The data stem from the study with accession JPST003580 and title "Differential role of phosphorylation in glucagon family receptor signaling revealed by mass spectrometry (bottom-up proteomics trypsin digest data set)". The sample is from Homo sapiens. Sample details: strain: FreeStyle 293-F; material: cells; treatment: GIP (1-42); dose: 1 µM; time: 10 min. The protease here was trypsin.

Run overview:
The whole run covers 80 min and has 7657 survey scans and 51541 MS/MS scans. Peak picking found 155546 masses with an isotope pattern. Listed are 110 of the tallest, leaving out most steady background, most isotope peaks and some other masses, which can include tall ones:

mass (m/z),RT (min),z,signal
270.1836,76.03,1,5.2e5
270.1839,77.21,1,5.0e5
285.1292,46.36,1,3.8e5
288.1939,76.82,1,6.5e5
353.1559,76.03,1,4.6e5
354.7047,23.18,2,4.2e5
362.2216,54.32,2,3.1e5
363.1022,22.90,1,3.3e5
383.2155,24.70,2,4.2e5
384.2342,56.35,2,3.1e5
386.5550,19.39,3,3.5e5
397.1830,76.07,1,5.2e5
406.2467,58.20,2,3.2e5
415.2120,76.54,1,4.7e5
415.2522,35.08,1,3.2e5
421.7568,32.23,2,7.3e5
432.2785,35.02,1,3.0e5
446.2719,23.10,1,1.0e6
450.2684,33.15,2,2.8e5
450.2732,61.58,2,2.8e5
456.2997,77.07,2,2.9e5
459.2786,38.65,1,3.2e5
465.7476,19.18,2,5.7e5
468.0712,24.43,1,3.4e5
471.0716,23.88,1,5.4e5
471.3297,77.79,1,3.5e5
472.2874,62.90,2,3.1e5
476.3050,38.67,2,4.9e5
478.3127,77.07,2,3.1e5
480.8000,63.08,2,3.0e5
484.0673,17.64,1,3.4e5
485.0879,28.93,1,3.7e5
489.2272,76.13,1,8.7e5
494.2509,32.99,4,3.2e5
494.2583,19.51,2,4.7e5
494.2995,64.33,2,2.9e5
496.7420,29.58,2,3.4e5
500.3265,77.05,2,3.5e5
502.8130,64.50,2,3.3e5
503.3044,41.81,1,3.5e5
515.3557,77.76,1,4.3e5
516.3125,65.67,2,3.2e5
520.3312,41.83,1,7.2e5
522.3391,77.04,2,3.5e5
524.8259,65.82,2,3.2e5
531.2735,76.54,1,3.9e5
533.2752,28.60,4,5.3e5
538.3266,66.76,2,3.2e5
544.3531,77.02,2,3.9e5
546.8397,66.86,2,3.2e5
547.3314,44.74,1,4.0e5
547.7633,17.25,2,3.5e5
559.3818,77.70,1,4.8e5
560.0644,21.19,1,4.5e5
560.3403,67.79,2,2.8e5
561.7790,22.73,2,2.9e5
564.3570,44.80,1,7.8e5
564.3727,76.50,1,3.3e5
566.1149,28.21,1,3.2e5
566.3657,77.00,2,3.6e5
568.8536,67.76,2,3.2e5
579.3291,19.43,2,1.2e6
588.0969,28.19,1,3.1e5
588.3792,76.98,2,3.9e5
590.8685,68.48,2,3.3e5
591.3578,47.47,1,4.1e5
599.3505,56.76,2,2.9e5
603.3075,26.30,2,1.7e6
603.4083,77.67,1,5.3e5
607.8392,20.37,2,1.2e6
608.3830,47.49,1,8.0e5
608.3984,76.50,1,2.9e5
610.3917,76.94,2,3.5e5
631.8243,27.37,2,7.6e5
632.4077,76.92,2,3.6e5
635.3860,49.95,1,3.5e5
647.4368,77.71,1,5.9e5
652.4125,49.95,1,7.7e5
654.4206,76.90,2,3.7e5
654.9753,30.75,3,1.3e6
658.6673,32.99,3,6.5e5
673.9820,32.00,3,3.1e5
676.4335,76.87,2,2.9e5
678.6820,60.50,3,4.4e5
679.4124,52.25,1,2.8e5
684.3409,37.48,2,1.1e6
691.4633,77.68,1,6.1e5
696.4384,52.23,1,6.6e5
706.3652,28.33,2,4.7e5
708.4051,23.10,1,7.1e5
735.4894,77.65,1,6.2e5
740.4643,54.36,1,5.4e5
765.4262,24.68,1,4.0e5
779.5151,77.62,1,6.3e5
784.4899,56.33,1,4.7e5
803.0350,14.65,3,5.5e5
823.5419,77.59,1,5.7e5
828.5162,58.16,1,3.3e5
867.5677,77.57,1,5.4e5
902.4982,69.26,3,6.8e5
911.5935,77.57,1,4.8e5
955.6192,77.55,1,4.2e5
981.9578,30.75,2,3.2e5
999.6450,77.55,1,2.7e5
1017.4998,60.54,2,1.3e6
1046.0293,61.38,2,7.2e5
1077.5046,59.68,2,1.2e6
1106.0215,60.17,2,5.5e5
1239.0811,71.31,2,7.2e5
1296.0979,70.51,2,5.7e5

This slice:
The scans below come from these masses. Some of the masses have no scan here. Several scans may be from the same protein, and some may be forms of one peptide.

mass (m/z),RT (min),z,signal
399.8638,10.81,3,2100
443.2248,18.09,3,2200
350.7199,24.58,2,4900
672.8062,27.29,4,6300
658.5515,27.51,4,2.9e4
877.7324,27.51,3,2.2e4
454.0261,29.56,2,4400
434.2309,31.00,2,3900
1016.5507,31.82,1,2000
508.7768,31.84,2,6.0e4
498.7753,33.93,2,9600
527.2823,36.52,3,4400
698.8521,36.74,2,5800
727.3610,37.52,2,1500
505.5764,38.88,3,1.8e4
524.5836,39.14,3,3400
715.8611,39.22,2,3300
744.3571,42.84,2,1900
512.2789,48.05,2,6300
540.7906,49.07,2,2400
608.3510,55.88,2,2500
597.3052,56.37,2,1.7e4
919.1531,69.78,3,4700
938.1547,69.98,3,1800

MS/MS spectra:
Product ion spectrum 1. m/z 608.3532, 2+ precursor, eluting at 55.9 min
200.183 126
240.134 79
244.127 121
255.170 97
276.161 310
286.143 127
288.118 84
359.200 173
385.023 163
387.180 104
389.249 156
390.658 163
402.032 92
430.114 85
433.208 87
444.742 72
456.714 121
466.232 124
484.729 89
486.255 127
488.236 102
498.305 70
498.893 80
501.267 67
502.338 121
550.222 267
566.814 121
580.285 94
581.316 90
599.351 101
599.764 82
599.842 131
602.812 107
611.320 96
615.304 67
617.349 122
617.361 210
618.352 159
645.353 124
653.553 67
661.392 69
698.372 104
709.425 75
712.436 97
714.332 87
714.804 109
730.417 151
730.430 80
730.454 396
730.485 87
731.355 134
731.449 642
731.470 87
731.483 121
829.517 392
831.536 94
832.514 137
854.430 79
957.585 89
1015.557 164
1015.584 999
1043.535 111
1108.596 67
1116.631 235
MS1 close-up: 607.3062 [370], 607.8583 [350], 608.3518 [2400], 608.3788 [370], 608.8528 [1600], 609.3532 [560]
What it could be:
* VTGEVLDILTR, probability 99%
Source protein: Flotillin-1 (FLOT1, O75955)
What each peak is:
- y3, 389.249
- y4, 502.338
- y5, 617.361
- y6, 730.454
- y7, 829.517
- y9, 1015.584
- y10, 1116.631
- b4, 387.180
- b5, 486.255
- b6, 599.351
- y6-18, 712.436
- b3-18, 240.134
- prec-17^2, 599.842
- int GEV, 286.143
- int TGE, 288.118

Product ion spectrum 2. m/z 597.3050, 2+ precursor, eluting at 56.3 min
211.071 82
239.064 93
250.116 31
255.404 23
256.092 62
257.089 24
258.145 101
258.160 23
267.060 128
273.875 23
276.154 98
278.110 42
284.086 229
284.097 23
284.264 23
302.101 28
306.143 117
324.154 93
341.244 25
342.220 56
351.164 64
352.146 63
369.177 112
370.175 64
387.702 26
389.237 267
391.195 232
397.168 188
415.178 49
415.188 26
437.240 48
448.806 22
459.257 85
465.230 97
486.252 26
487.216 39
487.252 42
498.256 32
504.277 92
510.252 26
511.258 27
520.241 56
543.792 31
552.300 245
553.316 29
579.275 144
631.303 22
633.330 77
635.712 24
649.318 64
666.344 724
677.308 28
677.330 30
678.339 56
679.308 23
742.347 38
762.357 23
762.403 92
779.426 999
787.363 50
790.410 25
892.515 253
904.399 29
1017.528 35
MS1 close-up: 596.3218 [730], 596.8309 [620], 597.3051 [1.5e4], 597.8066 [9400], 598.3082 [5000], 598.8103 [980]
What it could be:
* [Carbamidomethyl]-EDILNYLEK, probability 40%
* E[Carbamidomethyl]DILNYLEK, probability 25%
* ED[Carbamidomethyl]ILNYLEK, probability 20%
The peaks do not settle the modification site.
Source protein: Lipoamide acyltransferase component of branched-chain alpha-keto acid dehydrogenase complex, mitochondrial (DBT, P11182)
What each peak is, taking the likeliest candidate:
- y2, 276.154
- y3, 389.237
- y4, 552.300
- y5, 666.344
- y6, 779.426
- y7, 892.515
- y8^2, 504.277
- b2, 302.101
- b3, 415.178
- y2-18, 258.145
- y5-17, 649.318
- y6-17, 762.403
- b2-18, 284.086
- b3-18, 397.168
- b4-18, 510.252
- b6-18, 787.363
- int NY-28, 250.116
- int NY, 278.110
- int LNY, 391.195
- int NYLE, 520.241

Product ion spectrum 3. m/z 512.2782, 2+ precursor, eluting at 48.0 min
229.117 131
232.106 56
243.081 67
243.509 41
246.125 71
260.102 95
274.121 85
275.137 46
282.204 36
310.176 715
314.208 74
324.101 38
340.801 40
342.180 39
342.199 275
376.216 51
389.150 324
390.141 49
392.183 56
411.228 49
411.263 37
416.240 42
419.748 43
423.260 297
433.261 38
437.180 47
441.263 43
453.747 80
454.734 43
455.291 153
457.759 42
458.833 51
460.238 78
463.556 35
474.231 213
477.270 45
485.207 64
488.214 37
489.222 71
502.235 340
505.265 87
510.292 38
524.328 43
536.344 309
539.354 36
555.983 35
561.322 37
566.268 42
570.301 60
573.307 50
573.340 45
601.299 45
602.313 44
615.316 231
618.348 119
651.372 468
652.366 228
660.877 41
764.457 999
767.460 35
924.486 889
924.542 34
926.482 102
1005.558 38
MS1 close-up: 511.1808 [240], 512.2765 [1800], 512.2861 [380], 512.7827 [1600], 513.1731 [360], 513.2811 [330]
What it could be:
* VC[Carbamidomethyl]LDIIYK, probability 99%
Source protein: DNA-dependent protein kinase catalytic subunit (PRKDC, P78527)
What each peak is:
- y2, 310.176
- y3, 423.260
- y4, 536.344
- y5, 651.372
- y6, 764.457
- y7, 924.486
- b2, 260.102
- b4, 488.214
- b5, 601.299
- y7-18^2, 453.747
- a5, 573.307
- int LD, 229.117
- int C[Carbamidomethyl]L-28, 246.125
- int C[Carbamidomethyl]L, 274.121
- int C[Carbamidomethyl]LD, 389.150
- int C[Carbamidomethyl]LDI, 502.235
- int DIIY, 505.265

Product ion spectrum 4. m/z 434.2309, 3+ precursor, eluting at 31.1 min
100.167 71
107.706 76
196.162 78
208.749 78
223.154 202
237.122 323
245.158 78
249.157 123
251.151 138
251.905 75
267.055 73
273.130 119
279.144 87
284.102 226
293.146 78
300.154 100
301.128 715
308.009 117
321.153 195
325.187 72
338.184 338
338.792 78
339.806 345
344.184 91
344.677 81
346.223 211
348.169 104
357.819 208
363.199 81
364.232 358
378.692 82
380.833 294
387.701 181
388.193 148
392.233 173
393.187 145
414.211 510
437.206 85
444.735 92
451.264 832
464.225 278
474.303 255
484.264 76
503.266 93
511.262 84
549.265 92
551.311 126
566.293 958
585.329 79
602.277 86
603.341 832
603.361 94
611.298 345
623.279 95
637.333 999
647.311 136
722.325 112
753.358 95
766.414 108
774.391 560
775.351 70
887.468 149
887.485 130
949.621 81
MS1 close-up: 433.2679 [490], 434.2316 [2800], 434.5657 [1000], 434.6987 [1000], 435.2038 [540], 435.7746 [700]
What it could be:
* YHIIHADIYR, probability 99%
Source protein: Methionine--tRNA ligase, cytoplasmic (MARS1, P56192)
What each peak is:
- y2, 338.184
- y3, 451.264
- y4, 566.293
- y5, 637.333
- y6, 774.391
- y6^2, 387.701
- y7, 887.468
- b2, 301.128
- b3, 414.211
- y2-17, 321.153
- y4-17, 549.265
- y6-18^2, 378.692
- a2, 273.130
- int HI-28, 223.154
- int HI, 251.151
- int ADI, 300.154
- int HII, 364.232

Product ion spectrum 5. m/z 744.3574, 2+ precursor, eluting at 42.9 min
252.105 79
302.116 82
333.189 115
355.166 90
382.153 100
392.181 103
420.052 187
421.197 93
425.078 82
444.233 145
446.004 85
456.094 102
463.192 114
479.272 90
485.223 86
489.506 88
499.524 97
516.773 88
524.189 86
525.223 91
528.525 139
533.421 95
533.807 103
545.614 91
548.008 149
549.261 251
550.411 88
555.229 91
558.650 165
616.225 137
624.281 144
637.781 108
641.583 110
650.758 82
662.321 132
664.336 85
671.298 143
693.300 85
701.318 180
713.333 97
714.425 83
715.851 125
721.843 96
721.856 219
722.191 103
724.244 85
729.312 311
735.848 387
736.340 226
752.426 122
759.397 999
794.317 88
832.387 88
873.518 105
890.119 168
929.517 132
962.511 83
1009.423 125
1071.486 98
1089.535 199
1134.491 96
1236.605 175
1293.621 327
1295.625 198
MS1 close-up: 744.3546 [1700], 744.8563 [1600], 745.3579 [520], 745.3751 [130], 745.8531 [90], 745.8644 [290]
What it could be:
* [Carbamidomethyl]-HGFC[Carbamidomethyl]GIPITDTGR, probability 75%
* H[Carbamidomethyl]GFC[Carbamidomethyl]GIPITDTGR, probability 15%
The peaks do not settle the modification site.
Source protein: Inosine-5'-monophosphate dehydrogenase 2 (IMPDH2, P12268)
What each peak is, taking the likeliest candidate:
- y3, 333.189
- y5, 549.261
- y7, 759.397
- y9, 929.517
- y10, 1089.535
- y11, 1236.605
- y12, 1293.621
- b2, 252.105
- b5, 616.225
- b6, 729.312
- a6, 701.318
- prec-17^2, 735.848

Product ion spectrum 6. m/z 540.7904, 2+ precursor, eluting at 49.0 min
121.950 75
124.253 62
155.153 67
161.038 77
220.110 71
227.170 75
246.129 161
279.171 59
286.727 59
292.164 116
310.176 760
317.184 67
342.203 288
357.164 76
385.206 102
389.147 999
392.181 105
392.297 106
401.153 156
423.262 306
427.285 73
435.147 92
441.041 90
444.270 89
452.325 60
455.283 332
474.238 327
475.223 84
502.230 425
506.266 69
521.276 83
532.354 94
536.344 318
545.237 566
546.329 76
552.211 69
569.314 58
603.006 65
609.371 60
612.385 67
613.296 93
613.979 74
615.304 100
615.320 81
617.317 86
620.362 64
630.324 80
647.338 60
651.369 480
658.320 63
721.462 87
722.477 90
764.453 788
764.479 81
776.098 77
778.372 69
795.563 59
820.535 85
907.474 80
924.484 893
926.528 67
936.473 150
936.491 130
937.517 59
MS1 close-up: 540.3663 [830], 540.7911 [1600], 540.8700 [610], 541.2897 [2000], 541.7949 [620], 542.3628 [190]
Compared with scan 3, this peptide measures about 57.02 Da heavier. Recurring here: scan 3's y2, y3, y4, y5, y6 and y7. Shifted by that mass: scan 3's b4 to 545.237, b5 to 658.320.
What it could be:
* [Carbamidomethyl]-VC[Carbamidomethyl]LDIIYK, probability 90%
Source protein: DNA-dependent protein kinase catalytic subunit (PRKDC, P78527)
What each peak is:
- y2, 310.176
- y3, 423.262
- y4, 536.344
- y5, 651.369
- y6, 764.453
- y7, 924.484
- b4, 545.237
- b5, 658.320
- y2-18, 292.164
- y5-18^2, 317.184
- a5, 630.324
- int LDI, 342.203
- int C[Carbamidomethyl]LD, 389.147
- int LDII, 455.283
- int C[Carbamidomethyl]LDI, 502.230

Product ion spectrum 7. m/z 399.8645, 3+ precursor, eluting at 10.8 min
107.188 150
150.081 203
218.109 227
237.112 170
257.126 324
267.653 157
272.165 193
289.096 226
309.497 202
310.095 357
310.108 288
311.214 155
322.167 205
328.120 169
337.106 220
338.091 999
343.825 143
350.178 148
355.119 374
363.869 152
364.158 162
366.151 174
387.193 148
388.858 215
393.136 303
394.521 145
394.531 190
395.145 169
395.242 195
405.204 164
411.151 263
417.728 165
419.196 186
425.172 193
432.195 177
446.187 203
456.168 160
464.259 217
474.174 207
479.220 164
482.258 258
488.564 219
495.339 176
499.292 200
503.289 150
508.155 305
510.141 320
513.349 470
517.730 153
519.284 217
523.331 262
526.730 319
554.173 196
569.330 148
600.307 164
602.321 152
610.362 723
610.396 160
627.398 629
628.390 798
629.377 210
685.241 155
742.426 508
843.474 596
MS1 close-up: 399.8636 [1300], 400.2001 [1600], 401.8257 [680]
What it could be:
* C[Carbamidomethyl]GHTN[Deamidated]NLRPK, probability 50%
* C[Carbamidomethyl]GHTNN[Deamidated]LRPK, probability 40%
The peaks do not settle the modification site.
Source protein: Ubiquitin-ribosomal protein eL40 fusion protein (UBA52, P62987)
What each peak is, taking the likeliest candidate:
- y4, 513.349
- y5, 627.398
- y6, 742.426
- y7, 843.474
- y9^2, 519.284
- b3, 355.119
- b4, 456.168
- b6, 685.241
- y8-17^2, 482.258
- b3-18, 337.106
- b5-17, 554.173
- b9-17^2, 517.730

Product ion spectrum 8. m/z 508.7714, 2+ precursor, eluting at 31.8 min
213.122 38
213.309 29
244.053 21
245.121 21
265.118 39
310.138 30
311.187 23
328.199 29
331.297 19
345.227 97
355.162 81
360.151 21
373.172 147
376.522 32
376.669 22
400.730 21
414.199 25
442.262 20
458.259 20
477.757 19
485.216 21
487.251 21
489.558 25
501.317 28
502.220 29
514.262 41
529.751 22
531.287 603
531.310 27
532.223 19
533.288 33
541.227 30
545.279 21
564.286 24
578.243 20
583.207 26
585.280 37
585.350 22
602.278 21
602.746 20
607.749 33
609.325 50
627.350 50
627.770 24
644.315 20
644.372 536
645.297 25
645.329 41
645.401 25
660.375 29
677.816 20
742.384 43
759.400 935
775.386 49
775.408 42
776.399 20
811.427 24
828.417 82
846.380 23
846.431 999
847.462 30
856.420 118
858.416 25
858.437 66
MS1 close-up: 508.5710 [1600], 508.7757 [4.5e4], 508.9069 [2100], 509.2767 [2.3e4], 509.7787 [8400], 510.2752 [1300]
What it could be:
* [Carbamidomethyl]-LSDIGEGIR, probability 90%
Source protein: Lipoamide acyltransferase component of branched-chain alpha-keto acid dehydrogenase complex, mitochondrial (DBT, P11182)
What each peak is:
- y3, 345.227
- y5, 531.287
- y6, 644.372
- y7, 759.400
- y8, 846.431
- b3, 373.172
- y3-17, 328.199
- y5-17, 514.262
- y6-17, 627.350
- y8-18, 828.417
- b3-18, 355.162

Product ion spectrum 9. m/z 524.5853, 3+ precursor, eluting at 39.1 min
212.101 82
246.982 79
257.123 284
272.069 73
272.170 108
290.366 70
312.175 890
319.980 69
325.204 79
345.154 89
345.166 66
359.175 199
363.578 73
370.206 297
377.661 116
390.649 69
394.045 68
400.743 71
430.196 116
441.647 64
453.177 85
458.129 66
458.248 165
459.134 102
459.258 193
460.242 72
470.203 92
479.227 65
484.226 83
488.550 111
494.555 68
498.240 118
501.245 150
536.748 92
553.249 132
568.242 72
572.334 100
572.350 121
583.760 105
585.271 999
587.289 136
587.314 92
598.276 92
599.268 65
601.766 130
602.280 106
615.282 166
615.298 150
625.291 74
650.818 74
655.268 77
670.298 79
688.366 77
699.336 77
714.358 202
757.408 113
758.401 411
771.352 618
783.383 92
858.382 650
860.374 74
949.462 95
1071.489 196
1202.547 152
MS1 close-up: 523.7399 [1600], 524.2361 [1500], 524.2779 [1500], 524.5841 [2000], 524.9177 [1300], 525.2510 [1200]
What it could be:
* [Carbamidomethyl]-AQIMNVSWSADHR, probability 75%
Source protein: Lipoamide acyltransferase component of branched-chain alpha-keto acid dehydrogenase complex, mitochondrial (DBT, P11182), if the peptide is right
What each peak is:
- y2, 312.175
- y4, 498.240
- y5, 585.271
- y6, 771.352
- y7, 858.382
- y8^2, 479.227
- y9, 1071.489
- y10, 1202.547
- y10^2, 601.766
- b2, 257.123
- b3, 370.206
- b4, 501.245
- b5, 615.282
- b6, 714.358
- y5-17, 568.242
- y6-17^2, 377.661
- b4-17, 484.226
- b7-18, 783.383
- int WSA, 345.154
- int IMN, 359.175

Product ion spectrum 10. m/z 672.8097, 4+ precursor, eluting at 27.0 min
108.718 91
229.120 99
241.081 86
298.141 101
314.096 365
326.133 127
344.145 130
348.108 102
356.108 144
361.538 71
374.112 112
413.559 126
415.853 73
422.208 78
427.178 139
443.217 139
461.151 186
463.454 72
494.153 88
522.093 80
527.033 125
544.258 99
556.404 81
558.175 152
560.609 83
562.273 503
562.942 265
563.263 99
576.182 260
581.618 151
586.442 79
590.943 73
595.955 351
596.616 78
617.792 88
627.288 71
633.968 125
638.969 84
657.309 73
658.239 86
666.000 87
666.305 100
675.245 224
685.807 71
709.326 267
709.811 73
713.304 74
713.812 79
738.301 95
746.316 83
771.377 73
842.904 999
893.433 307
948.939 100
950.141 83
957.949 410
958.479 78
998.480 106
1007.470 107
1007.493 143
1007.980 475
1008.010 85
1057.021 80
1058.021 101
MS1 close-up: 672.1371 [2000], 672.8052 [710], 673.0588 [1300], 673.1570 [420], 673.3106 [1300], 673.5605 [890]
What it could be:
* DSEEDVVETPAVSHDEHTH[Carbamidomethyl]QEIK, probability 10%
* DSEEDVVETPAVSHDEH[Carbamidomethyl]THQEIK, probability 10%
* DSEEDVVETPAVSH[Carbamidomethyl]DEHTHQEIK, probability 10%
The peaks do not settle the modification site.
Source protein: Lipoamide acyltransferase component of branched-chain alpha-keto acid dehydrogenase complex, mitochondrial (DBT, P11182), if the peptide is right
What each peak is, taking the likeliest candidate:
- y11^2, 709.326
- y14^2, 842.904
- y14^3, 562.273
- y15^2, 893.433
- y15^3, 595.955
- y16^2, 957.949
- y16^3, 638.969
- y17^2, 1007.493
- y18^2, 1057.021
- b4, 461.151
- b5, 576.182
- b6, 675.245
- y16-18^2, 948.939
- y17-18^2, 998.480
- b3-18, 314.096
- int VE, 229.120
- int EDV-18, 326.133
- int EDV, 344.145
- int EDVV, 443.217

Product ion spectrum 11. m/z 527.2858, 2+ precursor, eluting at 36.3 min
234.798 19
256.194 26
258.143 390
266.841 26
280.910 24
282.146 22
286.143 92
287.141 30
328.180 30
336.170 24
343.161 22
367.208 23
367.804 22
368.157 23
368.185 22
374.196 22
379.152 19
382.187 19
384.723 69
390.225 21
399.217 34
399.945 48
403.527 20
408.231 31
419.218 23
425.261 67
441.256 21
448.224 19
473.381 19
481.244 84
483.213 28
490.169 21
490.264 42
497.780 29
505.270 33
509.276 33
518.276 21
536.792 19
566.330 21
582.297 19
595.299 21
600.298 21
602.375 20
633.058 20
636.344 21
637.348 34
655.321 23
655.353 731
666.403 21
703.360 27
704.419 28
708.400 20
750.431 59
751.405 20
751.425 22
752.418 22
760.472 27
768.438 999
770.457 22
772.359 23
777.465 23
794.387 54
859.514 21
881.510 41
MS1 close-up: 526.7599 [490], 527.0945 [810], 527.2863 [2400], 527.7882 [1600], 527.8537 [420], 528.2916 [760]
What it could be:
* [Carbamidomethyl]-DILETHLR, probability 75%
* D[Carbamidomethyl]ILETHLR, probability 10%
The peaks do not settle the modification site.
Source protein: DNA-dependent protein kinase catalytic subunit (PRKDC, P78527)
What each peak is, taking the likeliest candidate:
- y3, 425.261
- y5, 655.353
- y5^2, 328.180
- y6, 768.438
- y6^2, 384.723
- y7, 881.510
- y7^2, 441.256
- b2, 286.143
- b3, 399.217
- y3-17, 408.231
- y4-17, 509.276
- y5-18, 637.348
- y6-18, 750.431
- y6-17, 751.405
- a2, 258.143
- prec-18^2, 518.276
- int ETH, 368.157
- int LETH, 481.244

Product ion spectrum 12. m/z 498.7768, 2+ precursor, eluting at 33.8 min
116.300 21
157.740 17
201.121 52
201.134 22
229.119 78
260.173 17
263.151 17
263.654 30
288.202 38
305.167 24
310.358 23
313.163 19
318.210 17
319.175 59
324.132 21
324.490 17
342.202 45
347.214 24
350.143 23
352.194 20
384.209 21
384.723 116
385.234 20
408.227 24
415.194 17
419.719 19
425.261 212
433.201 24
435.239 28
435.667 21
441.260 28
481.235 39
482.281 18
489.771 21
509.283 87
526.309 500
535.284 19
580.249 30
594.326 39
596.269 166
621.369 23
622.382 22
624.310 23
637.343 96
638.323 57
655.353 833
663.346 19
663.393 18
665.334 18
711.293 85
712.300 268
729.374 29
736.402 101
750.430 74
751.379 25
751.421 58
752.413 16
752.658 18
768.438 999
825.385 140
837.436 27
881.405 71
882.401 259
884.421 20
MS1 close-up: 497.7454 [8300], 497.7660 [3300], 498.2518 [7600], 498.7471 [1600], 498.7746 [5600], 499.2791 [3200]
What it could be:
* DILETHLR, probability 99%
Source protein: DNA-dependent protein kinase catalytic subunit (PRKDC, P78527)
What each peak is:
- y2, 288.202
- y3, 425.261
- y4, 526.309
- y4^2, 263.654
- y5, 655.353
- y6, 768.438
- y6^2, 384.723
- y7^2, 441.260
- b2, 229.119
- b3, 342.202
- y4-17, 509.283
- y5-18, 637.343
- y5-17, 638.323
- y5-18^2, 319.175
- y6-18, 750.430
- y6-17, 751.421
- a2, 201.121
- prec-18^2, 489.771

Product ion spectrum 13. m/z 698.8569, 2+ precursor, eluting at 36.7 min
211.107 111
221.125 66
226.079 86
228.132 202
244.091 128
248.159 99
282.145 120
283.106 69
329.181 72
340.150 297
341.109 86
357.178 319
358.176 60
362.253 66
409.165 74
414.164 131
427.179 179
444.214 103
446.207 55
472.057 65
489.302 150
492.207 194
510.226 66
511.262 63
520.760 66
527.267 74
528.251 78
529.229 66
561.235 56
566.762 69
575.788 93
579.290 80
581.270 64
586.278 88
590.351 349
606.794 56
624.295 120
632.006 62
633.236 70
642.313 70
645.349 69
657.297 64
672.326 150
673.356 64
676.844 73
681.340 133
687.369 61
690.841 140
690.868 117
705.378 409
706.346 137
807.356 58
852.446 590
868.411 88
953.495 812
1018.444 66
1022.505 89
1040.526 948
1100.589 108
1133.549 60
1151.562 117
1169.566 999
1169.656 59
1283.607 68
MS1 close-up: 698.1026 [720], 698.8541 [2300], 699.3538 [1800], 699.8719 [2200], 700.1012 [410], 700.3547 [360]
What it could be:
* LNESTFDTQITK, probability 99%
Source protein: DNA-dependent protein kinase catalytic subunit (PRKDC, P78527)
What each peak is:
- y2, 248.159
- y4, 489.302
- y5, 590.351
- y6, 705.378
- y7, 852.446
- y8, 953.495
- y9, 1040.526
- y9^2, 520.760
- y10, 1169.566
- y11, 1283.607
- y11^2, 642.313
- b2, 228.132
- b3, 357.178
- b4, 444.214
- b7, 807.356
- y6-18, 687.369
- y9-18, 1022.505
- y10-18, 1151.562
- b2-17, 211.107
- b3-17, 340.150
- b4-17, 427.179
- b9-18, 1018.444
- a3, 329.181
- int NE, 244.091
- int FDTQ, 492.207

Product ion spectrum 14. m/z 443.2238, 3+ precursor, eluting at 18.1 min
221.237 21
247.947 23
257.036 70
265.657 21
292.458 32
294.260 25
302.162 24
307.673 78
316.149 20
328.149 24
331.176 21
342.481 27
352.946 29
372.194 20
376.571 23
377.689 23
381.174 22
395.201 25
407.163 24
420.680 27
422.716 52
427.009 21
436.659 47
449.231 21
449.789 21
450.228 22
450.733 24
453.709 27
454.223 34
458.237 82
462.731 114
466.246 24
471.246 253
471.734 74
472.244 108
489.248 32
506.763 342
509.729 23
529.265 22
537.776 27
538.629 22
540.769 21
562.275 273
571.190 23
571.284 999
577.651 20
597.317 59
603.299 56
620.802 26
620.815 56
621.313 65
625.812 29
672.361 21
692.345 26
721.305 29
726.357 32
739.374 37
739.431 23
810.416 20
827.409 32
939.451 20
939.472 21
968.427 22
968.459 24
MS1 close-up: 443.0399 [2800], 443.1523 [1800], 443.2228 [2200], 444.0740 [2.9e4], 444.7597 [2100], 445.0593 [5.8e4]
What it could be:
* SVEAPTERPGER, probability 99%
Source protein: Gem-associated protein 8 (GEMIN8, Q9NWZ8)
What each peak is:
- y4, 458.237
- y5^2, 307.673
- y6^2, 372.194
- y7^2, 422.716
- y8^2, 471.246
- y9^2, 506.763
- y10^2, 571.284
- y11^2, 620.815
- b3, 316.149
- y5-17, 597.317
- y6-17, 726.357
- y7-17, 827.409
- y8-17^2, 462.731
- y10-18^2, 562.275
- int PTE, 328.149
- y11^2 iso1, 621.313

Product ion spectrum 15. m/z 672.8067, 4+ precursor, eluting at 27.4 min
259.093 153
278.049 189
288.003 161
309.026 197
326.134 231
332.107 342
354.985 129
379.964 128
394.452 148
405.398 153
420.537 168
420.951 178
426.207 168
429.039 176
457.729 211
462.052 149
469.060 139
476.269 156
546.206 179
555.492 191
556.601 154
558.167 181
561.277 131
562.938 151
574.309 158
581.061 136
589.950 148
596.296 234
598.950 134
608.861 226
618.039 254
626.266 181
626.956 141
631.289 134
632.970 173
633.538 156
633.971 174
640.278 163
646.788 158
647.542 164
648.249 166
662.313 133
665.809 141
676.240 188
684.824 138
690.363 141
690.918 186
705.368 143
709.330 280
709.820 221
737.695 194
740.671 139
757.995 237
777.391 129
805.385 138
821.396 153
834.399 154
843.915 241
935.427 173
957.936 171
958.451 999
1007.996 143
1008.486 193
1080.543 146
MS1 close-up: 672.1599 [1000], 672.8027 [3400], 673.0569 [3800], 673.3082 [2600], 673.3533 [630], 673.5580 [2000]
What it could be:
* DSEEDVVETPAVSHDEHTH[Carbamidomethyl]QEIK, probability 10%
* DSEEDVVETPAVSHDEH[Carbamidomethyl]THQEIK, probability 10%
* DSEEDVVETPAVSH[Carbamidomethyl]DEHTHQEIK, probability 5%
* DSEEDVVETPAVSHDEHTHQE[Carbamidomethyl]IK, probability 5%
The peaks do not settle the modification site.
Source protein: Lipoamide acyltransferase component of branched-chain alpha-keto acid dehydrogenase complex, mitochondrial (DBT, P11182), if the peptide is right
What each peak is, taking the likeliest candidate:
- y10^2, 665.809
- y11^2, 709.330
- y16^2, 957.936
- b3, 332.107
- b17^3, 626.266
- y14-17^2, 834.399
- b5-18, 558.167

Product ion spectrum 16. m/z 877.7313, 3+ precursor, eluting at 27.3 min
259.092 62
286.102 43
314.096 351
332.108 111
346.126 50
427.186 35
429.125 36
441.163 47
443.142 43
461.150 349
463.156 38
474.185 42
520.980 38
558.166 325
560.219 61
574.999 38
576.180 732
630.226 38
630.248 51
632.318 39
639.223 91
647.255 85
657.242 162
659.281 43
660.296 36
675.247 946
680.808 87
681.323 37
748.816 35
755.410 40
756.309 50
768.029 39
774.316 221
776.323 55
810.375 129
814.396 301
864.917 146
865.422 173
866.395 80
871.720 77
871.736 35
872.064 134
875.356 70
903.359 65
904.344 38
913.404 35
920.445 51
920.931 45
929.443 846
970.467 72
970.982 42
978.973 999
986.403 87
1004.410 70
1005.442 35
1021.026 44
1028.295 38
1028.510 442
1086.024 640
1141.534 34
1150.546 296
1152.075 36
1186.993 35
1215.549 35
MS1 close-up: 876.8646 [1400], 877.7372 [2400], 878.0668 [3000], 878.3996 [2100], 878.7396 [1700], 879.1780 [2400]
What it could be:
* DSEEDVVETPAVSHDEHTHQEIK, probability 90%
Source protein: Lipoamide acyltransferase component of branched-chain alpha-keto acid dehydrogenase complex, mitochondrial (DBT, P11182)
What each peak is:
- y6, 755.410
- y14^2, 814.396
- y15^2, 864.917
- y16^2, 929.443
- y17^2, 978.973
- y18^2, 1028.510
- y19^2, 1086.024
- y20^2, 1150.546
- y21^3, 810.375
- b3, 332.108
- b4, 461.150
- b5, 576.180
- b6, 675.247
- b7, 774.316
- b8, 903.359
- b9, 1004.410
- y16-18^2, 920.445
- y16-17^2, 920.931
- y17-17^2, 970.467
- y20-18^2, 1141.534
- b3-18, 314.096
- b4-18, 443.142
- b5-18, 558.166
- b6-18, 657.242
- b7-18, 756.309
- b9-18, 986.403
- a6, 647.255
- prec-18^3, 871.736
- prec-17^3, 872.064
- int EE, 259.092
- int SEE, 346.126
- y15^2 iso1, 865.422

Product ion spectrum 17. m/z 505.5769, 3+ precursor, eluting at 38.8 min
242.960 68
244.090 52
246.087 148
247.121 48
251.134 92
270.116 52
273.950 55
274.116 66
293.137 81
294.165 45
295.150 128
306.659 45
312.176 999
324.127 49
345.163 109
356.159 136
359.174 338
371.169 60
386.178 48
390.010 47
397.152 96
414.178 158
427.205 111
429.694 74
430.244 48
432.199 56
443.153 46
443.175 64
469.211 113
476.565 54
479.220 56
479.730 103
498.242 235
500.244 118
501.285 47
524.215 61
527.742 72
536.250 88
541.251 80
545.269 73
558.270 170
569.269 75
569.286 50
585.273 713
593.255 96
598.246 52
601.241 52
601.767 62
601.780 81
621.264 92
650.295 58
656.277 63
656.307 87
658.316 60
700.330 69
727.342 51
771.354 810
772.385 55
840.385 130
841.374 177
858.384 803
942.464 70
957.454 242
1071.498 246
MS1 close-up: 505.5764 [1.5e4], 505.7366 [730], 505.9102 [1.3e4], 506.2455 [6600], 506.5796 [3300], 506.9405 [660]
What it could be:
* AQIMNVSWSADHR, probability 99%
Source protein: Lipoamide acyltransferase component of branched-chain alpha-keto acid dehydrogenase complex, mitochondrial (DBT, P11182)
What each peak is:
- y2, 312.176
- y3, 427.205
- y4, 498.242
- y5, 585.273
- y5^2, 293.137
- y6, 771.354
- y6^2, 386.178
- y7, 858.384
- y7^2, 429.694
- y8, 957.454
- y9, 1071.498
- y9^2, 536.250
- y10^2, 601.767
- y11^2, 658.316
- b5, 558.270
- y2-18, 294.165
- y2-17, 295.150
- y7-18, 840.385
- y9-17^2, 527.742
- y10-17^2, 593.255
- b5-17, 541.251
- b7-17, 727.342
- int SW, 274.116
- int IMN, 359.174

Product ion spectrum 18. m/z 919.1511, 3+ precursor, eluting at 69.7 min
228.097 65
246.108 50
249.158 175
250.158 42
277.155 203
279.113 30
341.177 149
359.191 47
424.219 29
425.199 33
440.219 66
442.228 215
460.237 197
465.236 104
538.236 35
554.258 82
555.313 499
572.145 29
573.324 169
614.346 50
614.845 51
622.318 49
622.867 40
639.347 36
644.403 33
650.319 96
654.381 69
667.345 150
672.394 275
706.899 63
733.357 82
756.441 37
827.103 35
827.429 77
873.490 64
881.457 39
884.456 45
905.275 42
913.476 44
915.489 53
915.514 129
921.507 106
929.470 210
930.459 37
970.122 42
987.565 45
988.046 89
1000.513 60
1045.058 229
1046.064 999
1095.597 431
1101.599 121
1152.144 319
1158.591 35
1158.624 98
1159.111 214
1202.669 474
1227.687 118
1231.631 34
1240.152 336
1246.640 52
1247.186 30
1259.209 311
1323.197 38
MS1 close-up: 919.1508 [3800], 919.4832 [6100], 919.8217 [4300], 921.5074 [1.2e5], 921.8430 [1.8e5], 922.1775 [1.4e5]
What it could be:
* LYYNLDDIAYVGKPLVDIETEALK, probability 90%
Source protein: Lipoamide acyltransferase component of branched-chain alpha-keto acid dehydrogenase complex, mitochondrial (DBT, P11182)
What each peak is:
- y11, 1227.687
- y11^2, 614.346
- y13^2, 706.899
- y14^2, 756.441
- y16^2, 873.490
- y19^2, 1045.058
- y20^2, 1101.599
- y21^2, 1158.624
- y22^2, 1240.152
- y22^3, 827.103
- y23^3, 881.457
- b2, 277.155
- b3, 440.219
- b4, 554.258
- b5, 667.345
- y9-17, 1000.513
- y17-17^2, 921.507
- y22-17^2, 1231.631
- b5-17, 650.319
- a2, 249.158
- a5, 639.347
- prec-17^3, 913.476
- y11^2 iso1, 614.845

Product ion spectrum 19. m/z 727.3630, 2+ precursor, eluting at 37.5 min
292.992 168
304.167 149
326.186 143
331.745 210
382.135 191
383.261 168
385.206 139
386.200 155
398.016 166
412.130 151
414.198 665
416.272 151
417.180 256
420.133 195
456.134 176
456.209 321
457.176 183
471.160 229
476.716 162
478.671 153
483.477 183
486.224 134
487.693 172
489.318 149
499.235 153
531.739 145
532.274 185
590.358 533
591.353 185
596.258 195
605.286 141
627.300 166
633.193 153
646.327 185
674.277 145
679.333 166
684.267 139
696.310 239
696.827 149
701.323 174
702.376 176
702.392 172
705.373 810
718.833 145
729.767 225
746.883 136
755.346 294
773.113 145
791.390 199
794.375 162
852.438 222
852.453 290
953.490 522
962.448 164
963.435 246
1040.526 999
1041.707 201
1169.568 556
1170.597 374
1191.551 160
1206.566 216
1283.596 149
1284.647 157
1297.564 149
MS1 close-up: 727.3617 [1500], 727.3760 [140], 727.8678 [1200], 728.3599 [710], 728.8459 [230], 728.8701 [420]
Relative to scan 13, this peptide measures about 57.01 Da heavier. The peaks in common include that scan's y5, y6, y7, y8, y9, y10 and y11. Shifted by that mass: that scan's b3 to 414.198.
What it could be:
* [Carbamidomethyl]-LNESTFDTQITK, probability 90%
Source protein: DNA-dependent protein kinase catalytic subunit (PRKDC, P78527)
What each peak is:
- y5, 590.358
- y6, 705.373
- y7, 852.453
- y8, 953.490
- y9, 1040.526
- y10, 1169.568
- y11, 1283.596
- b3, 414.198
- b10, 1206.566
- a3, 386.200

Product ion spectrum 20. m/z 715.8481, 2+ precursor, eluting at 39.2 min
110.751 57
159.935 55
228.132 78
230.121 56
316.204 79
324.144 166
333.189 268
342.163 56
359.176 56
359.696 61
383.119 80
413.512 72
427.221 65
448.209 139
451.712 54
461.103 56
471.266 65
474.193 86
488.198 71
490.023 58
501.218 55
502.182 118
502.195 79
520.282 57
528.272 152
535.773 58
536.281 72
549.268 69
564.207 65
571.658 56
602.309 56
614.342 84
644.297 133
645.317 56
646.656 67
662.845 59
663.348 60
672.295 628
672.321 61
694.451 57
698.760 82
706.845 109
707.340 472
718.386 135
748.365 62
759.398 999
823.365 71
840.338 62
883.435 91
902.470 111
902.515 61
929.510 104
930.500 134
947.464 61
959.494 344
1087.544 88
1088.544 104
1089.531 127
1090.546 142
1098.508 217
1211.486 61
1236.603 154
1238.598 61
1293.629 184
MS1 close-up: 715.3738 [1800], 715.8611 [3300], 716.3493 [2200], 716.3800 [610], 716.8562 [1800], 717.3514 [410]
What it could be:
* HGFC[Carbamidomethyl]GIPITDTGR, probability 99%
Source protein: Inosine-5'-monophosphate dehydrogenase 2 (IMPDH2, P12268)
What each peak is:
- y3, 333.189
- y4, 448.209
- y5, 549.268
- y7, 759.398
- y9, 929.510
- y10, 1089.531
- y11, 1236.603
- y12, 1293.629
- b3, 342.163
- b4, 502.182
- b6, 672.295
- b10, 1098.508
- y6-17, 645.317
- b3-18, 324.144
- a4, 474.193
- a6, 644.297
- prec-18^2, 706.845
- prec-17^2, 707.340
- int PITD, 427.221

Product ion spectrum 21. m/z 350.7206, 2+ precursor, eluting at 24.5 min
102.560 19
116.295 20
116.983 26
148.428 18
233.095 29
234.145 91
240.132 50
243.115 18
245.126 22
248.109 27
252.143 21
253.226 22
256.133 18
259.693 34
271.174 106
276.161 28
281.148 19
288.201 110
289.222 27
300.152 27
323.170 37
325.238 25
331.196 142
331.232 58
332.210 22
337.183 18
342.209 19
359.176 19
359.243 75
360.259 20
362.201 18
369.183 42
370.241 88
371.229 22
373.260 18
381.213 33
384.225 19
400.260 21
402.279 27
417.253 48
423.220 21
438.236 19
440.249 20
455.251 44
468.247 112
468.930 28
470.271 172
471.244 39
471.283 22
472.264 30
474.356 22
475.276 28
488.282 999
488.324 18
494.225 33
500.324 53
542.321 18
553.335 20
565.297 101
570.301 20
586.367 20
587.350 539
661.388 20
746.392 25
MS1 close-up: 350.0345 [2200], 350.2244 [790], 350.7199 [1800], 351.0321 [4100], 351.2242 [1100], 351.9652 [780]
What it could be: no peptide assigned

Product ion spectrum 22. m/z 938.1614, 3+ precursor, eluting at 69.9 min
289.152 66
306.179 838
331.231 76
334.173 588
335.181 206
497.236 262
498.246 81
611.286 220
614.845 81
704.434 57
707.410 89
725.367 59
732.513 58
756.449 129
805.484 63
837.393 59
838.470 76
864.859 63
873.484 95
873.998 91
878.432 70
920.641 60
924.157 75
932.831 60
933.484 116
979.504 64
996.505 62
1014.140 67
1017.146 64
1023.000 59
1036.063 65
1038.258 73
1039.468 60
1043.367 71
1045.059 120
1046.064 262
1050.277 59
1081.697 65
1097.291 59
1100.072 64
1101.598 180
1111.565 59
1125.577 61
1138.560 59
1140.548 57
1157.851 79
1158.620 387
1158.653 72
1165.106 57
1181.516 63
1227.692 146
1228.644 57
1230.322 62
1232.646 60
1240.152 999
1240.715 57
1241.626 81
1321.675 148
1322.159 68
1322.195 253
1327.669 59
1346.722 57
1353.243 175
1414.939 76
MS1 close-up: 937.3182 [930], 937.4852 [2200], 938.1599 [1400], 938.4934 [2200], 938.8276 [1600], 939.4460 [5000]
What it could be:
* [Carbamidomethyl]-LYYNLDDIAYVGKPLVDIETEALK, probability 40%
Source protein: Lipoamide acyltransferase component of branched-chain alpha-keto acid dehydrogenase complex, mitochondrial (DBT, P11182), if the peptide is right
What each peak is:
- y3, 331.231
- y11, 1227.692
- y14^2, 756.449
- y16^2, 873.484
- y19^2, 1045.059
- y20^2, 1101.598
- y21^2, 1158.620
- y22^2, 1240.152
- y23^2, 1321.675
- b2, 334.173
- b3, 497.236
- b4, 611.286
- b9, 1138.560
- b21^2, 1241.626
- y19-18^2, 1036.063
- b17-18^2, 996.505
- a2, 306.179

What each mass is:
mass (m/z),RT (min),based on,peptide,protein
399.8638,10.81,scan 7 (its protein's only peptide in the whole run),C[Carbamidomethyl]GHTN[Deamidated]NLRPK (site uncertain),UBA52 (rests on one peptide)
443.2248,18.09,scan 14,SVEAPTERPGER,GEMIN8
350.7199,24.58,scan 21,unknown,-
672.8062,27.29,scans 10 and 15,DSEEDVVETPAVSHDEHTH[Carbamidomethyl]QEIK (only a guess),"DBT, if the peptide is right"
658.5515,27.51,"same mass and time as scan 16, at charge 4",DSEEDVVETPAVSHDEHTHQEIK,DBT
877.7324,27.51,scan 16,DSEEDVVETPAVSHDEHTHQEIK,DBT
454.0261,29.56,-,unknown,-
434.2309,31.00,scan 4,YHIIHADIYR,MARS1
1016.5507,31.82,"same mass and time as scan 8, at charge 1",[Carbamidomethyl]-LSDIGEGIR,DBT
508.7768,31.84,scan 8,[Carbamidomethyl]-LSDIGEGIR,DBT
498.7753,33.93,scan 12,DILETHLR,PRKDC
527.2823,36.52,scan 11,[Carbamidomethyl]-DILETHLR (site uncertain),PRKDC
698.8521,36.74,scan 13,LNESTFDTQITK,PRKDC
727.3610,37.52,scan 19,[Carbamidomethyl]-LNESTFDTQITK,PRKDC
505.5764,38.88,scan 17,AQIMNVSWSADHR,DBT
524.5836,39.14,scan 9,[Carbamidomethyl]-AQIMNVSWSADHR (uncertain),"DBT, if the peptide is right"
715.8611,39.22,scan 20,HGFC[Carbamidomethyl]GIPITDTGR,IMPDH2
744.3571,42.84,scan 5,[Carbamidomethyl]-HGFC[Carbamidomethyl]GIPITDTGR (site uncertain),IMPDH2
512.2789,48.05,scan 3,VC[Carbamidomethyl]LDIIYK,PRKDC
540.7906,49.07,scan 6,[Carbamidomethyl]-VC[Carbamidomethyl]LDIIYK,PRKDC
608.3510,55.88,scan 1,VTGEVLDILTR,FLOT1
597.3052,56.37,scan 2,[Carbamidomethyl]-EDILNYLEK (site uncertain),DBT
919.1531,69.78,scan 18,LYYNLDDIAYVGKPLVDIETEALK,DBT
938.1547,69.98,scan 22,[Carbamidomethyl]-LYYNLDDIAYVGKPLVDIETEALK (only a guess),"DBT, if the peptide is right"

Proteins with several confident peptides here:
- Scans 2, 8, 16, 17 and 18: 5 peptides of Lipoamide acyltransferase component of branched-chain alpha-keto acid dehydrogenase complex, mitochondrial (DBT, P11182). These scans cover residues 69-77, 121-167, 203-211 and 441-453 of its 482 residues. Scans 9, 10, 15 and 22 may belong here too.
- Scans 3, 6, 11, 12, 13 and 19: 3 peptides of DNA-dependent protein kinase catalytic subunit (PRKDC, P78527). These scans cover residues 1413-1420, 1858-1869 and 2434-2441 of its 4128 residues.